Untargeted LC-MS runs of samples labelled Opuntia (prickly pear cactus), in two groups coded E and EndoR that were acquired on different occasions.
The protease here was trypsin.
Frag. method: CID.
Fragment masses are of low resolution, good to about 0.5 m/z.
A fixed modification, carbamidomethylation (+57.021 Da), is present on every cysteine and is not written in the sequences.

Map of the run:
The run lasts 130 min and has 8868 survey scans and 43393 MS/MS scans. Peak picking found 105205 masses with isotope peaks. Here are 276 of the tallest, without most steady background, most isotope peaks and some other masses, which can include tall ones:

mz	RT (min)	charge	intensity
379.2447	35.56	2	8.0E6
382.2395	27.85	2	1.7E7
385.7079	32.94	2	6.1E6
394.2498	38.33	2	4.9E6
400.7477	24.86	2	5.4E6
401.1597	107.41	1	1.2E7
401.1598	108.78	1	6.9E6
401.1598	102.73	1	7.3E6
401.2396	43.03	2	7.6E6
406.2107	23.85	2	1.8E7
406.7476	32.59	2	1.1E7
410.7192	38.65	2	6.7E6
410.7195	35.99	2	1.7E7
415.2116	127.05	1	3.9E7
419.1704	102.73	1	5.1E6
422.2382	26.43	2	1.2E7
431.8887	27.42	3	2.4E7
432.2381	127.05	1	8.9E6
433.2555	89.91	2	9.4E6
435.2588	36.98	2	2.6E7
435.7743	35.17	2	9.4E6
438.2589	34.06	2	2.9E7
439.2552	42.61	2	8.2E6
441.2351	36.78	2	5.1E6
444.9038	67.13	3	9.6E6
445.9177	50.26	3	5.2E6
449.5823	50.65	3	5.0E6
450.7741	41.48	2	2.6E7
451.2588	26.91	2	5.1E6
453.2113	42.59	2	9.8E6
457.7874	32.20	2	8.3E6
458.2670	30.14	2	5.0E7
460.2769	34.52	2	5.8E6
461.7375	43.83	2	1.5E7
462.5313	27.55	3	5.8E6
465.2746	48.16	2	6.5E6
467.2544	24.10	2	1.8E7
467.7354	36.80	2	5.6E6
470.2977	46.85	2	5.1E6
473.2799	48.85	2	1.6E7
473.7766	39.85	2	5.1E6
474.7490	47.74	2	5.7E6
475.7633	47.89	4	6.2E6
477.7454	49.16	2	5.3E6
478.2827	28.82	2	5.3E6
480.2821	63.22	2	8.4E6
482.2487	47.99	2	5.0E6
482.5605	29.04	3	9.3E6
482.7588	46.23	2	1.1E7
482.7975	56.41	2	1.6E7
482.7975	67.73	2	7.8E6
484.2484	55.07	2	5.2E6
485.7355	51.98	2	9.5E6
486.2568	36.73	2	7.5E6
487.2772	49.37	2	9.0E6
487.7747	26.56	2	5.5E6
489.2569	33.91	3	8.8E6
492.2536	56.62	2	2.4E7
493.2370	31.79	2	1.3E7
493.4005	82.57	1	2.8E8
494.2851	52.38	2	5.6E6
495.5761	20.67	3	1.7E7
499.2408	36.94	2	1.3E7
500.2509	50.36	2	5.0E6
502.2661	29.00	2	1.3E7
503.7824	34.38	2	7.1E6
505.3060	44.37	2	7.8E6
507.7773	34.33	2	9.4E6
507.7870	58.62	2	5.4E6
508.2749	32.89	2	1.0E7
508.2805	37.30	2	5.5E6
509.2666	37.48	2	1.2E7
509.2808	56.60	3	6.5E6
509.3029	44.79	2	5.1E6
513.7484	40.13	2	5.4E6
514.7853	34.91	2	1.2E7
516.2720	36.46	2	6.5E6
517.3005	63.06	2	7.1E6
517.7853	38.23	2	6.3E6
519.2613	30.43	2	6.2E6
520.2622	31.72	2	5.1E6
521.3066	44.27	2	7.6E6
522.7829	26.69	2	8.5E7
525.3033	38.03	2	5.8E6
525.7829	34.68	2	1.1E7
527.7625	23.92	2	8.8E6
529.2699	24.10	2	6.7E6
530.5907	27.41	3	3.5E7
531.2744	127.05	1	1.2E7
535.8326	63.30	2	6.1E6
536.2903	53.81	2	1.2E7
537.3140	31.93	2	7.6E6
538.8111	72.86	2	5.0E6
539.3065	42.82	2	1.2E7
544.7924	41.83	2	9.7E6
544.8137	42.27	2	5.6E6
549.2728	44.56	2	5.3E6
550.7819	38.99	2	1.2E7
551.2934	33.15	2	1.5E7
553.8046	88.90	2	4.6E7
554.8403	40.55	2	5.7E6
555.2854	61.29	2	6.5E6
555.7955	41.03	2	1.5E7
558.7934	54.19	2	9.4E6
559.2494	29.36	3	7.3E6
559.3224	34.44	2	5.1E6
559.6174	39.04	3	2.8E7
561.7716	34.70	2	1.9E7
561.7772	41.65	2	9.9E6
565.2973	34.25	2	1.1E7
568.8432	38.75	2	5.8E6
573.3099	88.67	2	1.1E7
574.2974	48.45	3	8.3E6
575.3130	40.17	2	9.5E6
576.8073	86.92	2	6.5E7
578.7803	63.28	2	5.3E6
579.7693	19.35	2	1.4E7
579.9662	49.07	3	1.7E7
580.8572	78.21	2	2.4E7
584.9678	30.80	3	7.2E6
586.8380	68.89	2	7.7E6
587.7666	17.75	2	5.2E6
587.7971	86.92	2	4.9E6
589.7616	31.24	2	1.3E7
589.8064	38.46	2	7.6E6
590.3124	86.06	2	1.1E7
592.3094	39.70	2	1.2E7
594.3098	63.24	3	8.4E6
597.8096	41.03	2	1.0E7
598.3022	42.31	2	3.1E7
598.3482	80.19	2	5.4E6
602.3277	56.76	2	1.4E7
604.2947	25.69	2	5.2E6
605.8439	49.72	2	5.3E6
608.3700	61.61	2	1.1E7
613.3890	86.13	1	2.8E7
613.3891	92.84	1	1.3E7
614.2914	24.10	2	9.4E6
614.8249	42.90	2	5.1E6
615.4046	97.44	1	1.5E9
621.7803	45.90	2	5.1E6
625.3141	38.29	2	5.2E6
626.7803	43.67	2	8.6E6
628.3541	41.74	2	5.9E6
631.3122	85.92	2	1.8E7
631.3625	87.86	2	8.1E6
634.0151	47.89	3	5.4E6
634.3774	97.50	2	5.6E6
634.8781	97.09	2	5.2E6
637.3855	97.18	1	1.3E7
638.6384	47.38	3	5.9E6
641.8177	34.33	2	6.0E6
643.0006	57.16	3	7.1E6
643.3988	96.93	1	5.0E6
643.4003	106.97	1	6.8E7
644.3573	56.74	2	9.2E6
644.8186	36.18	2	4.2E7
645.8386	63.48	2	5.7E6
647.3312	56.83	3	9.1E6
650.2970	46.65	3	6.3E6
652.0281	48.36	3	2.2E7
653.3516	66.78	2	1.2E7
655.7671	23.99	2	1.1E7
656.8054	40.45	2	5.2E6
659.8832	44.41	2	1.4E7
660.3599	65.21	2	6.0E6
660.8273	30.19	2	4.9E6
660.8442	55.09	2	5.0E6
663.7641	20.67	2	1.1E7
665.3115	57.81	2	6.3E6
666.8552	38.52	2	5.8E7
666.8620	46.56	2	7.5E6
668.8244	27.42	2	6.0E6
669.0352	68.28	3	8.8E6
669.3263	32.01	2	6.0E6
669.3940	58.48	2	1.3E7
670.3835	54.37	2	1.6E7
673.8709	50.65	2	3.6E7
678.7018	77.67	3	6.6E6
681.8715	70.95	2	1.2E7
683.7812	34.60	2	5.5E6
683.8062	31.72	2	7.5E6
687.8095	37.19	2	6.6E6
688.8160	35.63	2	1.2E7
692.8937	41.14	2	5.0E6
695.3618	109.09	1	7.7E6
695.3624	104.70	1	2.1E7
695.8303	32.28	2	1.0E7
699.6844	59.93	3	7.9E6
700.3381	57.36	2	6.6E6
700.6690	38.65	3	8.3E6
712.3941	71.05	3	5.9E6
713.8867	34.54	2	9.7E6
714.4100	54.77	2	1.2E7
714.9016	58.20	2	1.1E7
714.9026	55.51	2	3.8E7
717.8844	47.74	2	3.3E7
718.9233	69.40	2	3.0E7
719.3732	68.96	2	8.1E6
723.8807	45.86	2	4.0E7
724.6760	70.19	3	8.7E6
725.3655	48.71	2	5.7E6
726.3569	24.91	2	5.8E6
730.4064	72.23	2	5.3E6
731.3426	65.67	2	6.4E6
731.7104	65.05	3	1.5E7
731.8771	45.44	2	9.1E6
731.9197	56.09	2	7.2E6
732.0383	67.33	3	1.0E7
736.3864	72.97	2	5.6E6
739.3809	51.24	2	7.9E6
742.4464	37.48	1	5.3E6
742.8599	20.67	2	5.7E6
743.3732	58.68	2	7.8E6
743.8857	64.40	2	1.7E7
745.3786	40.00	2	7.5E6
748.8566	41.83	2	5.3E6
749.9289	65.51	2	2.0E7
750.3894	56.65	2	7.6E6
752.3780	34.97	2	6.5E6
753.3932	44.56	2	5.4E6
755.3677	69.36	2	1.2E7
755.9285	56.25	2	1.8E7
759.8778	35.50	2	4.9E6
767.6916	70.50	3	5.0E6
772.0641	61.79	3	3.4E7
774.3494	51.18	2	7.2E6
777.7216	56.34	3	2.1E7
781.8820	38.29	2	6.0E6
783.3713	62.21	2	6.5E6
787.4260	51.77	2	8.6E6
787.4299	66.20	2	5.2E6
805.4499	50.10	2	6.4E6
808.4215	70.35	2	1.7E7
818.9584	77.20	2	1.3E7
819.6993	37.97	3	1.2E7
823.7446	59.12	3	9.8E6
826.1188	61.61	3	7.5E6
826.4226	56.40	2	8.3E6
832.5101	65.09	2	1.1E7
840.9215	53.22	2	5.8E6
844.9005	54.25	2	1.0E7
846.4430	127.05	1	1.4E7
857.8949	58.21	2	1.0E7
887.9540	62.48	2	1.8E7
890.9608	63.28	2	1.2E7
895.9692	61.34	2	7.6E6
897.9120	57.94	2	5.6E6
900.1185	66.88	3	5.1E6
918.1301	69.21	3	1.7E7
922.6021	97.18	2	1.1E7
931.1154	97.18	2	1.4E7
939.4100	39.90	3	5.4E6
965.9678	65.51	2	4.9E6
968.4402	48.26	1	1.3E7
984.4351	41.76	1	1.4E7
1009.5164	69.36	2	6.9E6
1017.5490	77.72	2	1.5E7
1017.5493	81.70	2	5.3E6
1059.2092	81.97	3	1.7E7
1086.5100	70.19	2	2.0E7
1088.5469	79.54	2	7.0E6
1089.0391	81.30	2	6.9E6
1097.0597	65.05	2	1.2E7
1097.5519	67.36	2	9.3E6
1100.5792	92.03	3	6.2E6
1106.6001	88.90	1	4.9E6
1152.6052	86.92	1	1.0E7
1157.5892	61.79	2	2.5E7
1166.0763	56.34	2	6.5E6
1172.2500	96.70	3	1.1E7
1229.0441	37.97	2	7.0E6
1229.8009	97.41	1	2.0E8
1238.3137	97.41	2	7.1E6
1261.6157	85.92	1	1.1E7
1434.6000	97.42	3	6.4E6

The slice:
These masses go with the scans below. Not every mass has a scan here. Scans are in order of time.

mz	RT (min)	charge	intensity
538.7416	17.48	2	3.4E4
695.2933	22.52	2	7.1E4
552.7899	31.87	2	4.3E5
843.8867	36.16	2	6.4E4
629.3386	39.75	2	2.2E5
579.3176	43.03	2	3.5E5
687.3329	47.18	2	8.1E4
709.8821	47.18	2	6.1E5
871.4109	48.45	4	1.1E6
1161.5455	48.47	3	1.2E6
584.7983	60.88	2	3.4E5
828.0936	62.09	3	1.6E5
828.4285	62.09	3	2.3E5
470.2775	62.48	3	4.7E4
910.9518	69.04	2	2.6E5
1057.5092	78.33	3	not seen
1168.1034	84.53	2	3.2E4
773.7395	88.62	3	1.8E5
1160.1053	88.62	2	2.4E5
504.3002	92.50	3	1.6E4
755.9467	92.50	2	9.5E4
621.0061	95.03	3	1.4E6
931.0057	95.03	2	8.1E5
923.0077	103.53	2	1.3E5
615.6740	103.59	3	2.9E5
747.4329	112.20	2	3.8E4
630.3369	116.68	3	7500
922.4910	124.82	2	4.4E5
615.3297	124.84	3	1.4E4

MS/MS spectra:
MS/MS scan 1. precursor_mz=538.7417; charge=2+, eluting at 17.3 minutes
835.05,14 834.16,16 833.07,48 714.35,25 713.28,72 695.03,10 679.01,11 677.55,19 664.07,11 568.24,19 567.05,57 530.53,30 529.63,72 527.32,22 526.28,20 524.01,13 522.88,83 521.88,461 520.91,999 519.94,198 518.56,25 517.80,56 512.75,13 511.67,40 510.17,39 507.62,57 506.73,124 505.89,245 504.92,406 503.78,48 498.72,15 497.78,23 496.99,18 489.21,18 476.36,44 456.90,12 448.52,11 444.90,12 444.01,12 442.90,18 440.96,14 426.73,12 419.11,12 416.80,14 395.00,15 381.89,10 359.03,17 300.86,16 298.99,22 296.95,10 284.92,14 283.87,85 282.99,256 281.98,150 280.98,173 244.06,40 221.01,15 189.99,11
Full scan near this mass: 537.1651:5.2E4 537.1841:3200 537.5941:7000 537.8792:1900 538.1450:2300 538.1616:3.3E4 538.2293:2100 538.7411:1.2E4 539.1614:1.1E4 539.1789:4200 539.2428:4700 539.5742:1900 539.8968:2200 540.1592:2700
Best match: unidentified

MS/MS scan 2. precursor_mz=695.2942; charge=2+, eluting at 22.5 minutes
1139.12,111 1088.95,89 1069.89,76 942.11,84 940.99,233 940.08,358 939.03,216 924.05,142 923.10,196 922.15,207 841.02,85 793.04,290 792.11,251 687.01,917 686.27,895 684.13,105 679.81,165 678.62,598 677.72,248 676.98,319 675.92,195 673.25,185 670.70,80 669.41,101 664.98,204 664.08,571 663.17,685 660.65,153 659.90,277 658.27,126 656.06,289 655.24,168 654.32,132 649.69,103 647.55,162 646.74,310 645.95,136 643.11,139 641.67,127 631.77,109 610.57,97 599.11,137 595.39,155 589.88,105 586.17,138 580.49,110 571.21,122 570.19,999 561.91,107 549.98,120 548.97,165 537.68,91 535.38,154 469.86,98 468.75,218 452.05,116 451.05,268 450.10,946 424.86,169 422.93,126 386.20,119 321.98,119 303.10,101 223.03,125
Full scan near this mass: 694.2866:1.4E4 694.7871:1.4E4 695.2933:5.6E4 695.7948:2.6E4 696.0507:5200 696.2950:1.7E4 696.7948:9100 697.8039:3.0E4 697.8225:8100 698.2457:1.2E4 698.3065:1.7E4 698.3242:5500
Best match: SYAEM(+15.99)ENVM(+15.99)QR
ID confidence: 0.99
Peaks accounted for:
y2	303.10
y3	450.10
y4	548.97
y5	663.17
y6	792.11
y7	939.03
y9	1139.12
y9++	570.19
b3	321.98
b7	841.02
b8	940.08
a2	223.03
a4	422.93
b8-H2O or y7-NH3	922.15
precursor-H2O++	686.27
precursor-NH3++	687.01
b8 iso1	940.99

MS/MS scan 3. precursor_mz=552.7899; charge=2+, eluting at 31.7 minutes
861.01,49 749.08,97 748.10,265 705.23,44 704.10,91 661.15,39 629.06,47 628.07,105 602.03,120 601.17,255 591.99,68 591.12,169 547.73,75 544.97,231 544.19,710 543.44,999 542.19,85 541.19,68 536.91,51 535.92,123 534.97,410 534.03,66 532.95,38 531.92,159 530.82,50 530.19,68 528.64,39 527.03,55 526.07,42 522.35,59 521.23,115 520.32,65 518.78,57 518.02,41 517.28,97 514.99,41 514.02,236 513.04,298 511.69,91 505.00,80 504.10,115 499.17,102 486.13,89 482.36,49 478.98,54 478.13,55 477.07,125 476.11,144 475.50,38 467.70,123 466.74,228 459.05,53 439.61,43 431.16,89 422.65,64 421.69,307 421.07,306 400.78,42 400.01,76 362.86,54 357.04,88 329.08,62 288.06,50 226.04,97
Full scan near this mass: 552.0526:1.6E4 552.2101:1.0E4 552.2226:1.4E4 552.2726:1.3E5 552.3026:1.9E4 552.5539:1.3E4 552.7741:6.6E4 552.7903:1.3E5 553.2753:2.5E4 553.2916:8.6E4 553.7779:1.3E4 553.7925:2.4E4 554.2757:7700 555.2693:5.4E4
Best match: ATALM(+15.99)SPEIR
ID confidence: 0.99
Peaks accounted for:
y2	288.06
y5	601.17
y6	748.10
y7++	431.16
y8++	466.74
y9++	517.28
b4	357.04
b5	504.10
b6	591.12
b3-H2O	226.04
b5-H2O	486.13
a4	329.08
a5	476.11
precursor-H2O++	543.44
b6 iso1	591.99
y5 iso1	602.03
y6 iso1	749.08

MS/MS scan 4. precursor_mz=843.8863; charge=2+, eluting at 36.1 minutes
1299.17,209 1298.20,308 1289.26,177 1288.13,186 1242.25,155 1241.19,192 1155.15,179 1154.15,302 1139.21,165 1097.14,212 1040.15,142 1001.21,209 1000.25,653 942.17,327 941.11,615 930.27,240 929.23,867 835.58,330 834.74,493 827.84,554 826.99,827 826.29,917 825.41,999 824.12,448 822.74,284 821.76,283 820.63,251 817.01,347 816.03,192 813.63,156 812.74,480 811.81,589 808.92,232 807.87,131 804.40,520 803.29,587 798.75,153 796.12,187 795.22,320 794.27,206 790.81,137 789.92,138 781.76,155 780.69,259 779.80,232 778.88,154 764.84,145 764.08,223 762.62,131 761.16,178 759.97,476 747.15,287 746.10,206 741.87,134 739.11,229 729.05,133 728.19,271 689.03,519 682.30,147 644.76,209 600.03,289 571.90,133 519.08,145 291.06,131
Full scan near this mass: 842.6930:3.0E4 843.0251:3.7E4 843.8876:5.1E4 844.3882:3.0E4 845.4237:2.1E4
Best match: GAM(+15.99)LGSGGVSDGYEVGSK
ID confidence: 0.99
Peaks accounted for:
y3	291.06
y5	519.08
y6	682.30
y7	739.11
y9	941.11
y10	1040.15
y11	1097.14
y12	1154.15
y13	1241.19
y14	1298.20
y16++	779.80
b9	746.10
b7-H2O	571.90
b9-H2O	728.19
precursor-H2O++	834.74
b9-H2O iso1	729.05
y9 iso1	942.17
y12 iso1	1155.15
y13 iso1	1242.25
y14 iso1	1299.17

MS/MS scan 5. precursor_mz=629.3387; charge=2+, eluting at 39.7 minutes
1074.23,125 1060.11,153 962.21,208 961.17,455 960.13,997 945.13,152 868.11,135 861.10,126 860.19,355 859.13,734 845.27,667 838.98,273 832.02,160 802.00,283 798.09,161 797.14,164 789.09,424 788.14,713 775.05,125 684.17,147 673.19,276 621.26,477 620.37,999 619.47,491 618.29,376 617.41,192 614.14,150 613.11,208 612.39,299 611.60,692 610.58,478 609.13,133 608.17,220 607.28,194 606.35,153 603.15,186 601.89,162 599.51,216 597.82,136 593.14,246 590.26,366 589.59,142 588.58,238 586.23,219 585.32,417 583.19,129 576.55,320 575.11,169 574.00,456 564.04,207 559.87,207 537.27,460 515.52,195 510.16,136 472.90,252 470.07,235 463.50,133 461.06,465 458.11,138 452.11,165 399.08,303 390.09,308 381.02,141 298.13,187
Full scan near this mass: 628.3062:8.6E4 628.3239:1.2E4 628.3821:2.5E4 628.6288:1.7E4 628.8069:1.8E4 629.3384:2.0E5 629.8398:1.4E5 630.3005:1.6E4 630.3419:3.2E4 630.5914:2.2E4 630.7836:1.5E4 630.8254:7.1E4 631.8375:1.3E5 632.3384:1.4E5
Best match: SPITADVIAGGEK
ID confidence: 0.99
Peaks accounted for:
y4	390.09
y5	461.06
y6	574.00
y7	673.19
y8	788.14
y9	859.13
y10	960.13
y11++	537.27
b3	298.13
b4	399.08
b5	470.07
b7	684.17
b8	797.14
b9	868.11
b4-H2O	381.02
b5-H2O	452.11
precursor-H2O++	620.37
y6 iso1	575.11
y8 iso1	789.09
y9 iso1	860.19
y10 iso1	961.17

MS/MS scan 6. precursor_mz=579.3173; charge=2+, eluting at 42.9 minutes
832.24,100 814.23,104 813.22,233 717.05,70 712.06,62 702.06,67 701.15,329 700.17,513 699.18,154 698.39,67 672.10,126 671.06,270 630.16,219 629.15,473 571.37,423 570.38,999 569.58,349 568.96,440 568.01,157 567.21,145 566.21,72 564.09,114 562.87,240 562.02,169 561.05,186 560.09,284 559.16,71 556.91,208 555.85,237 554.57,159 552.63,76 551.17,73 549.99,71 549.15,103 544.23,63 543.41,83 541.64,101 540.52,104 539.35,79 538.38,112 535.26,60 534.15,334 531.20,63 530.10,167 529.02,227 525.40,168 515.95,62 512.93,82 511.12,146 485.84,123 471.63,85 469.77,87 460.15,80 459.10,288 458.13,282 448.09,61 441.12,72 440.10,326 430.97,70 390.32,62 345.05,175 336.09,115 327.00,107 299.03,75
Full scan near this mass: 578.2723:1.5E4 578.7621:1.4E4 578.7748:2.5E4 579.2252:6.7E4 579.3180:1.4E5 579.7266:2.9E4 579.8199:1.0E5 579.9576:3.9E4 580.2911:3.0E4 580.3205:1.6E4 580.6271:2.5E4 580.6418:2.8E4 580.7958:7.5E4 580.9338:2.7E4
Best match: DAGTIAGLNVAR
ID confidence: 0.99
Peaks accounted for:
y4	459.10
y6	629.15
y7	700.17
b5	458.13
b6	529.02
b8	699.18
b5-H2O	440.10
b6-H2O	511.12
b7-H2O	568.01
b4-H2O or y3-H2O	327.00
y3 or b4	345.05
b9 or y8	813.22
precursor-H2O++	570.38
y4 iso1	460.15
y6 iso1	630.16

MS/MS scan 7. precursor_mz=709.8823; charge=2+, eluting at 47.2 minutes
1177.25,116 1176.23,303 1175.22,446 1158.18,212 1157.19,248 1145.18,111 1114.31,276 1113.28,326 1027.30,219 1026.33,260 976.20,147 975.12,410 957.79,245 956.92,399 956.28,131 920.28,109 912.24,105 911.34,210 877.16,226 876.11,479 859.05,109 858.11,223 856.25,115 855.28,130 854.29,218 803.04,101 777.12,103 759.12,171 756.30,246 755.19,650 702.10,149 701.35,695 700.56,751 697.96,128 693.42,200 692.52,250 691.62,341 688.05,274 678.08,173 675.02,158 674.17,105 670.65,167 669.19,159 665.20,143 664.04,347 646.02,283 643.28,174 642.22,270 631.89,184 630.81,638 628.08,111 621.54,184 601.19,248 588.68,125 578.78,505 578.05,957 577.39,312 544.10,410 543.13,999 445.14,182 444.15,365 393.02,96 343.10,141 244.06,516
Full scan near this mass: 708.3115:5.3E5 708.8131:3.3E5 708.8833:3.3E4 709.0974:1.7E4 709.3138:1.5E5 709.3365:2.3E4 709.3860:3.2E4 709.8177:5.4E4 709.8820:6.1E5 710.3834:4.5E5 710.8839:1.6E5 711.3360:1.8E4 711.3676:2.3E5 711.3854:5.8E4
Best match: ASM(+15.99)SN(+0.98)GVLVVTVPK
ID confidence: 0.95
Peaks accounted for:
y2	244.06
y3	343.10
y4	444.15
y5	543.13
y6	642.22
y7	755.19
y8	854.29
y9	911.34
y10	1026.33
y11	1113.28
y12++	630.81
y13++	674.17
b4	393.02
b7	664.04
b8	777.12
b9	876.11
b10	975.12
b12	1175.22
b7-H2O	646.02
b8-H2O	759.12
b9-H2O	858.11
b12-H2O	1157.19
precursor-H2O++	700.56
y5 iso1	544.10
b7 iso1	665.20
y7 iso1	756.30
y8 iso1	855.28
b9-H2O iso1	859.05
b9 iso1	877.16
y9 iso1	912.24
b10 iso1	976.20
y11 iso1	1114.31
b12-H2O iso1	1158.18
b12 iso1	1176.23

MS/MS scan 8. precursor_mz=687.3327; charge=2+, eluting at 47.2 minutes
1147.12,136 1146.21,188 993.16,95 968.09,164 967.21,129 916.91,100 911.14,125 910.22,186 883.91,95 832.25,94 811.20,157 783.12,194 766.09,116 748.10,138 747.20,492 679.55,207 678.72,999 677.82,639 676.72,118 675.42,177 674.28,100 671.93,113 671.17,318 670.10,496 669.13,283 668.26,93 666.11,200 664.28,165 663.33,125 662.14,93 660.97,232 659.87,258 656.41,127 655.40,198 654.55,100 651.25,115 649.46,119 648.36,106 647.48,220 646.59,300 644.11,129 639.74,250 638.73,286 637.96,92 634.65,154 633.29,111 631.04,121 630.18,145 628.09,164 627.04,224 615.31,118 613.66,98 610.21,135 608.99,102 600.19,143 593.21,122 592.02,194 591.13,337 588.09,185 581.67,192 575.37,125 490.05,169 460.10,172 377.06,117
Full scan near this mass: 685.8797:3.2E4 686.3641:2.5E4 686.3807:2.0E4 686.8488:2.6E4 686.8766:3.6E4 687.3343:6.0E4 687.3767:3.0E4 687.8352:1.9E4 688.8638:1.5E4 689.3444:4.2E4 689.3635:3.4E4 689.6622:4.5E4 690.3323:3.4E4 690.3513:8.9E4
Best match: GSDFGYGVTIETK
ID confidence: 0.99
Peaks accounted for:
y3	377.06
y4	490.05
y5	591.13
y7	747.20
y8	910.22
y9	967.21
y11++	615.31
b6	627.04
b8	783.12
b7-H2O	666.11
y7 iso1	748.10
y8 iso1	911.14

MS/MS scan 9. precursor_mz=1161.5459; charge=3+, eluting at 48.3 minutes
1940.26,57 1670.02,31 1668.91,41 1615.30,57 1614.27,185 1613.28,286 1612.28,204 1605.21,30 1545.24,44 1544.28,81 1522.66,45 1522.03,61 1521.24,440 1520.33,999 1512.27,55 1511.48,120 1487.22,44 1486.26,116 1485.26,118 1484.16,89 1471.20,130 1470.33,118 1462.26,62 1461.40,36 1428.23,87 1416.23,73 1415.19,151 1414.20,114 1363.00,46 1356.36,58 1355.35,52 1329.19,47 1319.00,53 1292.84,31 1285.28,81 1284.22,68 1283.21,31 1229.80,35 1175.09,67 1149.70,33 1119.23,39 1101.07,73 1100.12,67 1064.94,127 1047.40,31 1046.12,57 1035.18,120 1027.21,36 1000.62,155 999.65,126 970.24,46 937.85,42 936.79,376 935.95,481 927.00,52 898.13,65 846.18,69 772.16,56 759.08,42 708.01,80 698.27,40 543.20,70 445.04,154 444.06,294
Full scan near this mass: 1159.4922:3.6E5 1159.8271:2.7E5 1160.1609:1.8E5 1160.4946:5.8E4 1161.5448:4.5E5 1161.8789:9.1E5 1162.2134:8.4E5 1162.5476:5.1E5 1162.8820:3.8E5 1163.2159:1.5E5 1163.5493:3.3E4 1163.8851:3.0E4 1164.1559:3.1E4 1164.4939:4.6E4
Best match: AVVEEAVEAKEEAEQPTEEPAAEEASSEVPAEK
ID confidence: 0.99
Peaks accounted for:
y4	444.06
y7	759.08
y10	1046.12
y11	1175.09
y14	1414.20
y15++	772.16
y18++	935.95
y19++	999.65
y24++	1292.84
b9	898.13
b12	1284.22
b13	1355.35
b15	1612.28
b18++	970.24
b19++	1035.18
b24++	1283.21
b25++	1319.00
b28++	1470.33
b29++	1520.33
b28-H2O++	1461.40
b29-NH3++ or b29-H2O++	1511.48

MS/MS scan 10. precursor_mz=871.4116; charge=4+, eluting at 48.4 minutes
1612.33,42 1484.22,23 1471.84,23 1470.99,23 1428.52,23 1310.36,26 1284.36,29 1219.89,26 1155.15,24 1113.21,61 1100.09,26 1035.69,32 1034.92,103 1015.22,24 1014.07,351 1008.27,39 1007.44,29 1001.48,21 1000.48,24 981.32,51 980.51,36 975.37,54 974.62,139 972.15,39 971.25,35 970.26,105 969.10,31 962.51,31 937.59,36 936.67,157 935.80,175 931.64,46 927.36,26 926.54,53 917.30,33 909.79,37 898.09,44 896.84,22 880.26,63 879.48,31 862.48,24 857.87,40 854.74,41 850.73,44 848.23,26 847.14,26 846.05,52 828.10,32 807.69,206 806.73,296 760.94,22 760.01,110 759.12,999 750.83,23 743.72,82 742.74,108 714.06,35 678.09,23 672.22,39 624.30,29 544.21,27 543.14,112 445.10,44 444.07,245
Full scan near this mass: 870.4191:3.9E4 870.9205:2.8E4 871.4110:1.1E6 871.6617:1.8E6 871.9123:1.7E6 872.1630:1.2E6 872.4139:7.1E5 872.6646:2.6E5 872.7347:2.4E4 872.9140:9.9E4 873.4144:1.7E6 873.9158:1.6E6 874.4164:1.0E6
The same neutral mass as scan 9, at another charge and at about the same time. The peaks in common include that scan's b9, b12, b18++, b19++, y4, y7 and y18++.
Best match: AVVEEAVEAKEEAEQPTEEPAAEEASSEVPAEK
ID confidence: 0.90
Peaks accounted for:
y4	444.07
y5	543.14
y6	672.22
y7	759.12
y9	917.30
y18++	935.80
b9	898.09
b12	1284.36
b13++	678.09
b14++	742.74
b15++	806.73
b18++	970.26
b19++	1034.92
b10-H2O	1008.27
y4 iso1	445.10
y5 iso1	544.21
y7 iso1	760.01

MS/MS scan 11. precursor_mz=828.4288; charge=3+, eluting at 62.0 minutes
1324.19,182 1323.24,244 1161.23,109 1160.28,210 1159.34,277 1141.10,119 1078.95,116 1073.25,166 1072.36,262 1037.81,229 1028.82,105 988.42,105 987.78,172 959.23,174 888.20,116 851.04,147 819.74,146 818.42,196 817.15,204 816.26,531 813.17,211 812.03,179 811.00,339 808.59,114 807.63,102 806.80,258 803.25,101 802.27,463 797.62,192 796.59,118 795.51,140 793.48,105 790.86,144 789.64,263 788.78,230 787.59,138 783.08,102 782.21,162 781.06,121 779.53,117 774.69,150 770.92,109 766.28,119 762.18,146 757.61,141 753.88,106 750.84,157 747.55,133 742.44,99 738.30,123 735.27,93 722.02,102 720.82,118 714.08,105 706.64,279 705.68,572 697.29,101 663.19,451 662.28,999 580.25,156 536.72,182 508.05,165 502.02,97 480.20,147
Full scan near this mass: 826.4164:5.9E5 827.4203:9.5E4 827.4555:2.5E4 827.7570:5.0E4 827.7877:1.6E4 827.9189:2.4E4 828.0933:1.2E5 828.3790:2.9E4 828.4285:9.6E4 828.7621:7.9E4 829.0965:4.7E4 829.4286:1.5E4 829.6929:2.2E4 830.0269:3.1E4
Best match: IAAAPSHVVILSPNNFDEVVM(+15.99)DK picked at isotope +1
ID confidence: 0.85
Peaks accounted for:
y4	508.05
y7	851.04
y11	1323.24
y11++	662.28
y12++	705.68
y13++	762.18
b10	959.23
b10++	480.20
b11	1072.36
b11++	536.72
b12++	580.25
b16++	816.26
b19++	987.78
b12 or b22-H2O++	1159.34
b11 iso1	1073.25
y11 iso1	1324.19

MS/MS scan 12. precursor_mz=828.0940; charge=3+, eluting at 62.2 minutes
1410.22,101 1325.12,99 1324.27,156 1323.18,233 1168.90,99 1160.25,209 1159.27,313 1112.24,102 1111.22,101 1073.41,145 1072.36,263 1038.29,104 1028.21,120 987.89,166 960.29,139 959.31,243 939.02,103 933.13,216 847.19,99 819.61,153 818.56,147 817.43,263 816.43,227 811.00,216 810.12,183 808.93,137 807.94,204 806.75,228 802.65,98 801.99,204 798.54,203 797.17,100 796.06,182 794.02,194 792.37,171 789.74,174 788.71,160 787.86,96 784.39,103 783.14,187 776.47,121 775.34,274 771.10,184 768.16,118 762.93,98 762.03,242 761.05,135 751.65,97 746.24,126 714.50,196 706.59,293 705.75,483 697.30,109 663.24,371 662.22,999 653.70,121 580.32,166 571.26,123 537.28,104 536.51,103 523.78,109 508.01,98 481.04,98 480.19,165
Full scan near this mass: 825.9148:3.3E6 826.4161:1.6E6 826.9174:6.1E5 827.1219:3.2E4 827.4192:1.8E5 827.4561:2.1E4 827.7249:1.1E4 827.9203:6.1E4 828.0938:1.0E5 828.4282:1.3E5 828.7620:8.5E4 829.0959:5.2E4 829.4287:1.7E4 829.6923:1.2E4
Best match: IAAAPSHVVILSPNNFDEVVM(+15.99)DK
ID confidence: 0.90
Peaks accounted for:
y4	508.01
y9	1112.24
y11	1323.18
y11++	662.22
y12	1410.22
y12++	705.75
y13++	762.03
b10	959.31
b10++	480.19
b11	1072.36
b11++	536.51
b12++	580.32
b16++	816.43
b19++	987.89
b12-H2O++	571.26
b12 or b22-H2O++	1159.27
b10 iso1	960.29
b11 iso1	1073.41
y11 iso1	1324.27

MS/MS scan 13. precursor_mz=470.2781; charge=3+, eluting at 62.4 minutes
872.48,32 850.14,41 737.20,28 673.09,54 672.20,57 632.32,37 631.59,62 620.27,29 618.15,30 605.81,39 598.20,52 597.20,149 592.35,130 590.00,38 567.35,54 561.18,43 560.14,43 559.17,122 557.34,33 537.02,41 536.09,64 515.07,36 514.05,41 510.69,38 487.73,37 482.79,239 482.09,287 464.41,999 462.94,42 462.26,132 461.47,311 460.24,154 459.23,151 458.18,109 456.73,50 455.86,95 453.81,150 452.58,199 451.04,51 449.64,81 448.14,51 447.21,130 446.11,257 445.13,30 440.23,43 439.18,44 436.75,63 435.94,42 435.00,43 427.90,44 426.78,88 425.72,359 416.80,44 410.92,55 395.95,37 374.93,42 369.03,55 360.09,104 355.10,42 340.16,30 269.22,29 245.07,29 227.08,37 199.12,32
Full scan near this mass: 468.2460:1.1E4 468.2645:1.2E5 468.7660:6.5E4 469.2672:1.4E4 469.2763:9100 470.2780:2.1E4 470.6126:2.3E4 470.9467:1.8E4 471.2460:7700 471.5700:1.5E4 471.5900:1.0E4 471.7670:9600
Best match: HTNIATVLLGEIK
ID confidence: 0.90
Peaks accounted for:
y4	446.11
y5	559.17
y6	672.20
y8	872.48
y8++	436.75
b7	737.20
b8++	425.72
b9++	482.09
b10++	510.69
b7-H2O++	360.09
precursor-H2O+++	464.41
y5 iso1	560.14

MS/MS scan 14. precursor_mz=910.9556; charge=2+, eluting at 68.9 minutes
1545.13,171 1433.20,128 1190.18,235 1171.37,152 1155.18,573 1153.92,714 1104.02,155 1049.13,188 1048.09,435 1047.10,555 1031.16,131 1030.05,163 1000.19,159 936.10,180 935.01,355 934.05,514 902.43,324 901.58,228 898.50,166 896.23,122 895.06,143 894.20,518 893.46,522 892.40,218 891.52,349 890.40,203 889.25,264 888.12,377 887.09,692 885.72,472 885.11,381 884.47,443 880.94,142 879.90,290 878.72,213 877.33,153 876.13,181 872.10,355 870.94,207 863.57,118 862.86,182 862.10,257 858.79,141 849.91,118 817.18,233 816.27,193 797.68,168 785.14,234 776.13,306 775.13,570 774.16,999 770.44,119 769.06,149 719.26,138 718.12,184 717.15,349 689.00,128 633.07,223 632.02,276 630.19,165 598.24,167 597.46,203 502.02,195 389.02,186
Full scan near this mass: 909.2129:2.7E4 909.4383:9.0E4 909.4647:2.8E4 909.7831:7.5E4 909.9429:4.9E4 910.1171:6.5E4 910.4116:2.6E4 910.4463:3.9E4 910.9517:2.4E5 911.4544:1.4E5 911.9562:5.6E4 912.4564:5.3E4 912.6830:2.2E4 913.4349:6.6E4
Best match: (+42.01)-M(+15.99)EETTGNLLGSQLLEK
ID confidence: 0.99
Peaks accounted for:
y3	389.02
y4	502.02
y5	630.19
y6	717.15
y7	774.16
y8	887.09
y9	1000.19
y11	1171.37
y15++	816.27
b8	934.05
b9	1047.10
b10	1104.02
b5-H2O	632.02
b6-H2O	689.00
b9-NH3	1030.05
precursor-H2O++	901.58
y6 iso1	718.12
y7 iso1	775.13
y8 iso1	888.12
b8 iso1	935.01
b9-NH3 iso1	1031.16
b9 iso1	1048.09

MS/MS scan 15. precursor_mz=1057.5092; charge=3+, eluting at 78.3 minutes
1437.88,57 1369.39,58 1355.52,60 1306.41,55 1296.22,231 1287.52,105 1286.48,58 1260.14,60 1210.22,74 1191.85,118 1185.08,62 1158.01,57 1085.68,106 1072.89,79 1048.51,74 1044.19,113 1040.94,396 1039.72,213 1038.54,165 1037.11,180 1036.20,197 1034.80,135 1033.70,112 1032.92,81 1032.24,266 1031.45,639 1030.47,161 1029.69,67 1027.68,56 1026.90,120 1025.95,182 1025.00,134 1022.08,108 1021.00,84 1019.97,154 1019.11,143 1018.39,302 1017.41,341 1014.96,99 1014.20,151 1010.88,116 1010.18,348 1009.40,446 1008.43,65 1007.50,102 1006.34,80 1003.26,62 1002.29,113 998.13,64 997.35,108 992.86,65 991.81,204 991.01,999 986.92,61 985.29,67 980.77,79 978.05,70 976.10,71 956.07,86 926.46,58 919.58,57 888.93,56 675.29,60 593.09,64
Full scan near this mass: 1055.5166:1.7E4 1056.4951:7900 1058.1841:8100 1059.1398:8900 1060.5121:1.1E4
Best match: unknown

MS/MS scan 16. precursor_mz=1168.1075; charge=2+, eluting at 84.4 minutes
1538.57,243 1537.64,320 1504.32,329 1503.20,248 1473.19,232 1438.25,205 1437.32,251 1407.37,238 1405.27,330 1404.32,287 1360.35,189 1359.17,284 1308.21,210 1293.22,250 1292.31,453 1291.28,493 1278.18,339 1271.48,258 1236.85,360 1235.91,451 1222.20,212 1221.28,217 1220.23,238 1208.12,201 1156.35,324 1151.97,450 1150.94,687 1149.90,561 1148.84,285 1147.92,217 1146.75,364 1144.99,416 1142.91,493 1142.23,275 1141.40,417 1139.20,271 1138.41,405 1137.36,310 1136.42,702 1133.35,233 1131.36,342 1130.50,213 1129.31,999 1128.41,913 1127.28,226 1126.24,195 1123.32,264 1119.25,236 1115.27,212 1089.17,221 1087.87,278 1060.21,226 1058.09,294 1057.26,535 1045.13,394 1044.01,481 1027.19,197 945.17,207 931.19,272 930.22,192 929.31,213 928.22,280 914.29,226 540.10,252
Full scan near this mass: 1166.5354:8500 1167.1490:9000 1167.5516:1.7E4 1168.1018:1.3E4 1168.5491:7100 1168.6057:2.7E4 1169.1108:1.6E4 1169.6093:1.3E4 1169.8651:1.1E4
Best match: no confident match

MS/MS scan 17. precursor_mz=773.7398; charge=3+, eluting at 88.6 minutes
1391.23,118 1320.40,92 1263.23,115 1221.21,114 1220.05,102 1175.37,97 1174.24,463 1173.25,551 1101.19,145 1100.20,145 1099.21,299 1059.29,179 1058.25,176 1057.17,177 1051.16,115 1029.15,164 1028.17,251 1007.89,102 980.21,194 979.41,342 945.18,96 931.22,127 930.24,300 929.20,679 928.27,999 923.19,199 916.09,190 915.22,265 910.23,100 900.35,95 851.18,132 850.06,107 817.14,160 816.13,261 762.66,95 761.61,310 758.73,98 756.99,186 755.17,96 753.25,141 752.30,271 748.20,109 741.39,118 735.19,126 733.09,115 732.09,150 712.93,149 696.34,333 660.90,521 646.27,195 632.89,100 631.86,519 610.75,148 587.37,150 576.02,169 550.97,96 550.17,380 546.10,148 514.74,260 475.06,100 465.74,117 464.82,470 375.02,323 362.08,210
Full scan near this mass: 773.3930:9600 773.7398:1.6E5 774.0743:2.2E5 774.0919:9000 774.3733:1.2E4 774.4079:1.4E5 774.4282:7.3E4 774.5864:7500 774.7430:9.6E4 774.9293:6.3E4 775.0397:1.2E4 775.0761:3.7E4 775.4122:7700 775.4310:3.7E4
Best match: ISDWTNVVLAYEPVWAIGTGK
ID confidence: 0.99
Peaks accounted for:
y4	362.08
y5	475.06
y6	546.10
y7	732.09
y9	928.27
y9++	464.82
y10	1057.17
y11++	610.75
y12++	646.27
y14++	752.30
b7	816.13
b8	915.22
b9	1028.17
b10	1099.21
b10++	550.17
b11++	631.86
b12++	696.34
b16++	923.19
b17++	979.41
b18++	1007.89
y9-H2O	910.23
b7 iso1	817.14
b8 iso1	916.09
y9 iso1	929.20
b9 iso1	1029.15
b10 iso1	1100.20

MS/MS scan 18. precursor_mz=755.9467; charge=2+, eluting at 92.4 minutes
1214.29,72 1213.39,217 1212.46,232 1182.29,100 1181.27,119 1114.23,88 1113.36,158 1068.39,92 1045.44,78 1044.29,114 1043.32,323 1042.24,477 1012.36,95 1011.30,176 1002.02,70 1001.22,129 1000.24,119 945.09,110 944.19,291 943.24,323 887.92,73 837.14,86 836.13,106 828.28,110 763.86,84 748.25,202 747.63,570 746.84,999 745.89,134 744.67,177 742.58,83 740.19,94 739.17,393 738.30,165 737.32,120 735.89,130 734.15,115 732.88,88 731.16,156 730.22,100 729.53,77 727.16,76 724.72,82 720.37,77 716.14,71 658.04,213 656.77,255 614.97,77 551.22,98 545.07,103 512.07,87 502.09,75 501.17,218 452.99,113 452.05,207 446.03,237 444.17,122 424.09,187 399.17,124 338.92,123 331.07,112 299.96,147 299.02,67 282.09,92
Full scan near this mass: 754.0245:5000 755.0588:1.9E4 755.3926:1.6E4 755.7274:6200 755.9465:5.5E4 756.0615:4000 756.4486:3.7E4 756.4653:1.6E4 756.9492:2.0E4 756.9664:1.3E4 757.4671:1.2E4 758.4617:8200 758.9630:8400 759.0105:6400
Best match: QGLGIVDAVLVALDK
ID confidence: 0.99
Peaks accounted for:
y4	446.03
y5	545.07
y6	658.04
y8	828.28
y9	943.24
y10	1042.24
y12	1212.46
b3	299.02
b4-NH3	338.92
b5-NH3	452.05
b9-NH3	836.13
precursor-H2O++	746.84
y10 iso1	1043.32
y12 iso1	1213.39

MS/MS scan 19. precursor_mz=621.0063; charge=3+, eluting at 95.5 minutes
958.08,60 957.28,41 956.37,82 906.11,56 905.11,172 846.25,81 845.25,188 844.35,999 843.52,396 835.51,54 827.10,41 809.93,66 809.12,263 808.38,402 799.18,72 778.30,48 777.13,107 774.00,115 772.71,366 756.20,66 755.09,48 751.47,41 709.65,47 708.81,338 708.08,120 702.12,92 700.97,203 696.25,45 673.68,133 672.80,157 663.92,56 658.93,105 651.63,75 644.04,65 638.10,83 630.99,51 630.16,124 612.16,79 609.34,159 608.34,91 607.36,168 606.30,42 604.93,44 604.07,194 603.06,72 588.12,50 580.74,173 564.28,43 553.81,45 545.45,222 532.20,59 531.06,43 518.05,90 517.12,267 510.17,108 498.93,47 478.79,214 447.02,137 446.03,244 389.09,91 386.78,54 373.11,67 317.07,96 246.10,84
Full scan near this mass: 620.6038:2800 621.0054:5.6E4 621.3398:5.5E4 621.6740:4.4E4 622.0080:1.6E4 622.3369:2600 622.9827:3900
Best match: QAQFLLAAIQM(+15.99)IAEAAR
ID confidence: 0.98
Peaks accounted for:
y2	246.10
y3	317.07
y4	446.03
y5	517.12
y6	630.16
y7	777.13
y7++	389.09
y8	905.11
y9++	510.17
y10++	545.45
y11++	580.74
b5	588.12
b9	956.37
b9++	478.79
b12++	672.80
b13++	708.81
b14++	772.71
b15++	808.38
b16++	844.35
y6-H2O	612.16
b11-H2O++	607.36
y5 iso1	518.05
y6 iso1	630.99
y7 iso1	778.30
y8 iso1	906.11
b9 iso1	957.28

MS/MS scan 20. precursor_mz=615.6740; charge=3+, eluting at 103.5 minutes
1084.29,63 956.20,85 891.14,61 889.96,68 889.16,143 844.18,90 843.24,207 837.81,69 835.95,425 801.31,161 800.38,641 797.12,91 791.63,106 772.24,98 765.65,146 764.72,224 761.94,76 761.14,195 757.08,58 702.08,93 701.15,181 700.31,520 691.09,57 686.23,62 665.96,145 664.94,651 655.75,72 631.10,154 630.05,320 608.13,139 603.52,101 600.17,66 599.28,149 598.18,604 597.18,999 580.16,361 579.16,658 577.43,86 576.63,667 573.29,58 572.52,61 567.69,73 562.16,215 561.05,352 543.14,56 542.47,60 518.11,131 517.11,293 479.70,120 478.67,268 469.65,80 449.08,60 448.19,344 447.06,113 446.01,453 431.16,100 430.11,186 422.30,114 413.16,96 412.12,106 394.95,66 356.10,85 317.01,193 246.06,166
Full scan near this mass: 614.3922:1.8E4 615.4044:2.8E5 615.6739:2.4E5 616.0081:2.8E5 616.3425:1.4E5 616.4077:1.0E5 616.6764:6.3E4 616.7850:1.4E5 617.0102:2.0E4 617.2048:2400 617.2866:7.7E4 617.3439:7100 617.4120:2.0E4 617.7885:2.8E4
Relative to scan 19, the neutral mass is about 16.00 Da lighter. Shared peaks include scan 19's b9++, y2, y3, y4, y5 and y6. Moved by the same mass, divided by the ion's charge: that scan's b12++ to 664.94, b13++ to 700.31, b14++ to 764.72, b15++ to 800.38, b16++ to 835.95.
Best match: QAQFLLAAIQMIAEAAR
ID confidence: 0.90
Peaks accounted for:
y2	246.06
y3	317.01
y4	446.01
y5	517.11
y6	630.05
y7	761.14
y8	889.16
y11++	572.52
y13++	686.23
b7	772.24
b8	843.24
b8++	422.30
b9++	478.67
b10	1084.29
b10++	542.47
b11++	608.13
b12++	664.94
b13++	700.31
b14++	764.72
b15++	800.38
b16++	835.95
b9-H2O++	469.65
b12-H2O++	655.75
b13-H2O++	691.09
y5 iso1	518.11
y6 iso1	631.10
y7 iso1	761.94
b8 iso1	844.18
y8 iso1	889.96

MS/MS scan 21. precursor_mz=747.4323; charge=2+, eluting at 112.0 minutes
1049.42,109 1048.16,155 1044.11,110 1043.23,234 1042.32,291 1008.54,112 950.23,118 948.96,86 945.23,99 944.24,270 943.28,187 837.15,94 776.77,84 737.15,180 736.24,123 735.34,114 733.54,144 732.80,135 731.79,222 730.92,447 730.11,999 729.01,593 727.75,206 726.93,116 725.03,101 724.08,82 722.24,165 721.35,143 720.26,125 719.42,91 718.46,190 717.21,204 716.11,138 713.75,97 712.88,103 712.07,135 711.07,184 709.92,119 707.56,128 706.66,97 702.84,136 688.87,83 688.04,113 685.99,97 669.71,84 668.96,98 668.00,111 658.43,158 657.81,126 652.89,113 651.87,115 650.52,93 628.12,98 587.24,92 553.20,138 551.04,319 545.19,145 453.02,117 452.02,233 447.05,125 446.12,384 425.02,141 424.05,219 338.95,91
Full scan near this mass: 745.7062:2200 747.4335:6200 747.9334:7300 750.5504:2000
Relative to scan 18, the neutral mass is about 17.03 Da lighter. The peaks in common include scan 18's y4, y5, y9 and y10.
Best match: (-17.03)-QGLGIVDAVLVALDK
ID confidence: 0.99
Peaks accounted for:
y4	446.12
y5	545.19
y9	943.28
y10	1042.32
b4	338.95
b5	452.02
b6	551.04
b8	737.15
a5	424.05
y4 iso1	447.05
y10 iso1	1043.23

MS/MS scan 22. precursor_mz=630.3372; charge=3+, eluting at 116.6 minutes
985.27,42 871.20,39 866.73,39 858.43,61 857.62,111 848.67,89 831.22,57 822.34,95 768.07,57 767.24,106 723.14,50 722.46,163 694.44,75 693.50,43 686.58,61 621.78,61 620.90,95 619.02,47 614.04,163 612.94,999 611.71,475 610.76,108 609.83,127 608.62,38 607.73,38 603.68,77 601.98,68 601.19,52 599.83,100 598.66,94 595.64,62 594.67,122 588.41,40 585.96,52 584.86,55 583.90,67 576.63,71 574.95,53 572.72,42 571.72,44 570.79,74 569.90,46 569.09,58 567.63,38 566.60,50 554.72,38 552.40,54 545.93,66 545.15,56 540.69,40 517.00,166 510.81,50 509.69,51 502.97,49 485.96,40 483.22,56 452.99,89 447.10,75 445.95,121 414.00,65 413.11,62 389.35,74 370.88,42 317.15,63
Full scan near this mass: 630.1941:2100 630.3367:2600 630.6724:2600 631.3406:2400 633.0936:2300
Best match: (+27.99)-QAQFLLAAIQM(+15.99)IAEAAR
ID confidence: 0.80
Peaks accounted for:
y3	317.15
y8++	452.99
y14++	767.24
b13++	722.46
b15++ or y15-H2O++	822.34

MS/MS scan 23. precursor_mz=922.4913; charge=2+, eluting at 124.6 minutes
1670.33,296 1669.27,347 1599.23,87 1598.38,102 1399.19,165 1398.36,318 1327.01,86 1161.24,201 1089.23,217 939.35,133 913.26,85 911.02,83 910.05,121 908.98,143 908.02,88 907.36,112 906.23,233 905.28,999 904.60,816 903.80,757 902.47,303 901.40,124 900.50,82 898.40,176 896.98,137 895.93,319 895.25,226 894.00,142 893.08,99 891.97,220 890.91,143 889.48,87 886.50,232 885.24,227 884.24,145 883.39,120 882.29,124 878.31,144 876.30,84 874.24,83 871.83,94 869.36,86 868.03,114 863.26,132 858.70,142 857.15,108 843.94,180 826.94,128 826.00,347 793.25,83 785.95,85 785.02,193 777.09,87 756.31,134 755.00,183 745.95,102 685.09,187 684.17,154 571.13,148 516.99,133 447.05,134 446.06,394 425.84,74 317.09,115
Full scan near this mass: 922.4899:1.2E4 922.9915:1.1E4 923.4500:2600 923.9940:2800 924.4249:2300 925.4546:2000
Relative to scan 19, the neutral mass is about 17.03 Da lighter. Recurring here: scan 19's y3, y4, y5, y7 and y8. Moved by the same mass: scan 19's b5 to 571.13, b9 to 939.35.
Best match: (-17.03)-QAQFLLAAIQM(+15.99)IAEAAR
ID confidence: 0.99
Peaks accounted for:
y3	317.09
y4	446.06
y5	516.99
y7	777.09
y8	905.28
y10	1089.23
b5	571.13
b6	684.17
b7	755.00
b8	826.00
b9	939.35
b13	1398.36
precursor-H2O++	913.26
y4 iso1	447.05
b8 iso1	826.94
y8 iso1	906.23
b13 iso1	1399.19

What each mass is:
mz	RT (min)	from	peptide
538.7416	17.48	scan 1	no label
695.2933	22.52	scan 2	SYAEM(+15.99)ENVM(+15.99)QR
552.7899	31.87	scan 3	ATALM(+15.99)SPEIR
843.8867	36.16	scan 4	GAM(+15.99)LGSGGVSDGYEVGSK
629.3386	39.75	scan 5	SPITADVIAGGEK
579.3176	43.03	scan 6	DAGTIAGLNVAR
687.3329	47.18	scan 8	GSDFGYGVTIETK
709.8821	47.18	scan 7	ASM(+15.99)SN(+0.98)GVLVVTVPK
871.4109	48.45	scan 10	AVVEEAVEAKEEAEQPTEEPAAEEASSEVPAEK
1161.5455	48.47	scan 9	AVVEEAVEAKEEAEQPTEEPAAEEASSEVPAEK
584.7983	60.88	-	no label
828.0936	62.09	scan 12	IAAAPSHVVILSPNNFDEVVM(+15.99)DK
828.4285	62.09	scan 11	IAAAPSHVVILSPNNFDEVVM(+15.99)DK picked at isotope +1
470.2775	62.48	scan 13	HTNIATVLLGEIK
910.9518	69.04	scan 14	(+42.01)-M(+15.99)EETTGNLLGSQLLEK
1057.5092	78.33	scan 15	no label
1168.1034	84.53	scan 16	no label
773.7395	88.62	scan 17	ISDWTNVVLAYEPVWAIGTGK
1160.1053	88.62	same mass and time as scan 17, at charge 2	ISDWTNVVLAYEPVWAIGTGK
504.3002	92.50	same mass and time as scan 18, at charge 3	QGLGIVDAVLVALDK
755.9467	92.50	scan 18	QGLGIVDAVLVALDK
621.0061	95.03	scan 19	QAQFLLAAIQM(+15.99)IAEAAR
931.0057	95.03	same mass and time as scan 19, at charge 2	QAQFLLAAIQM(+15.99)IAEAAR
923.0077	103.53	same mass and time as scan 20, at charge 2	QAQFLLAAIQMIAEAAR
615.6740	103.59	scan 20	QAQFLLAAIQMIAEAAR
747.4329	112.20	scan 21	(-17.03)-QGLGIVDAVLVALDK
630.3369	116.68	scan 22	(+27.99)-QAQFLLAAIQM(+15.99)IAEAAR (uncertain)
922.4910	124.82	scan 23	(-17.03)-QAQFLLAAIQM(+15.99)IAEAAR
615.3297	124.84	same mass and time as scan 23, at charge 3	(-17.03)-QAQFLLAAIQM(+15.99)IAEAAR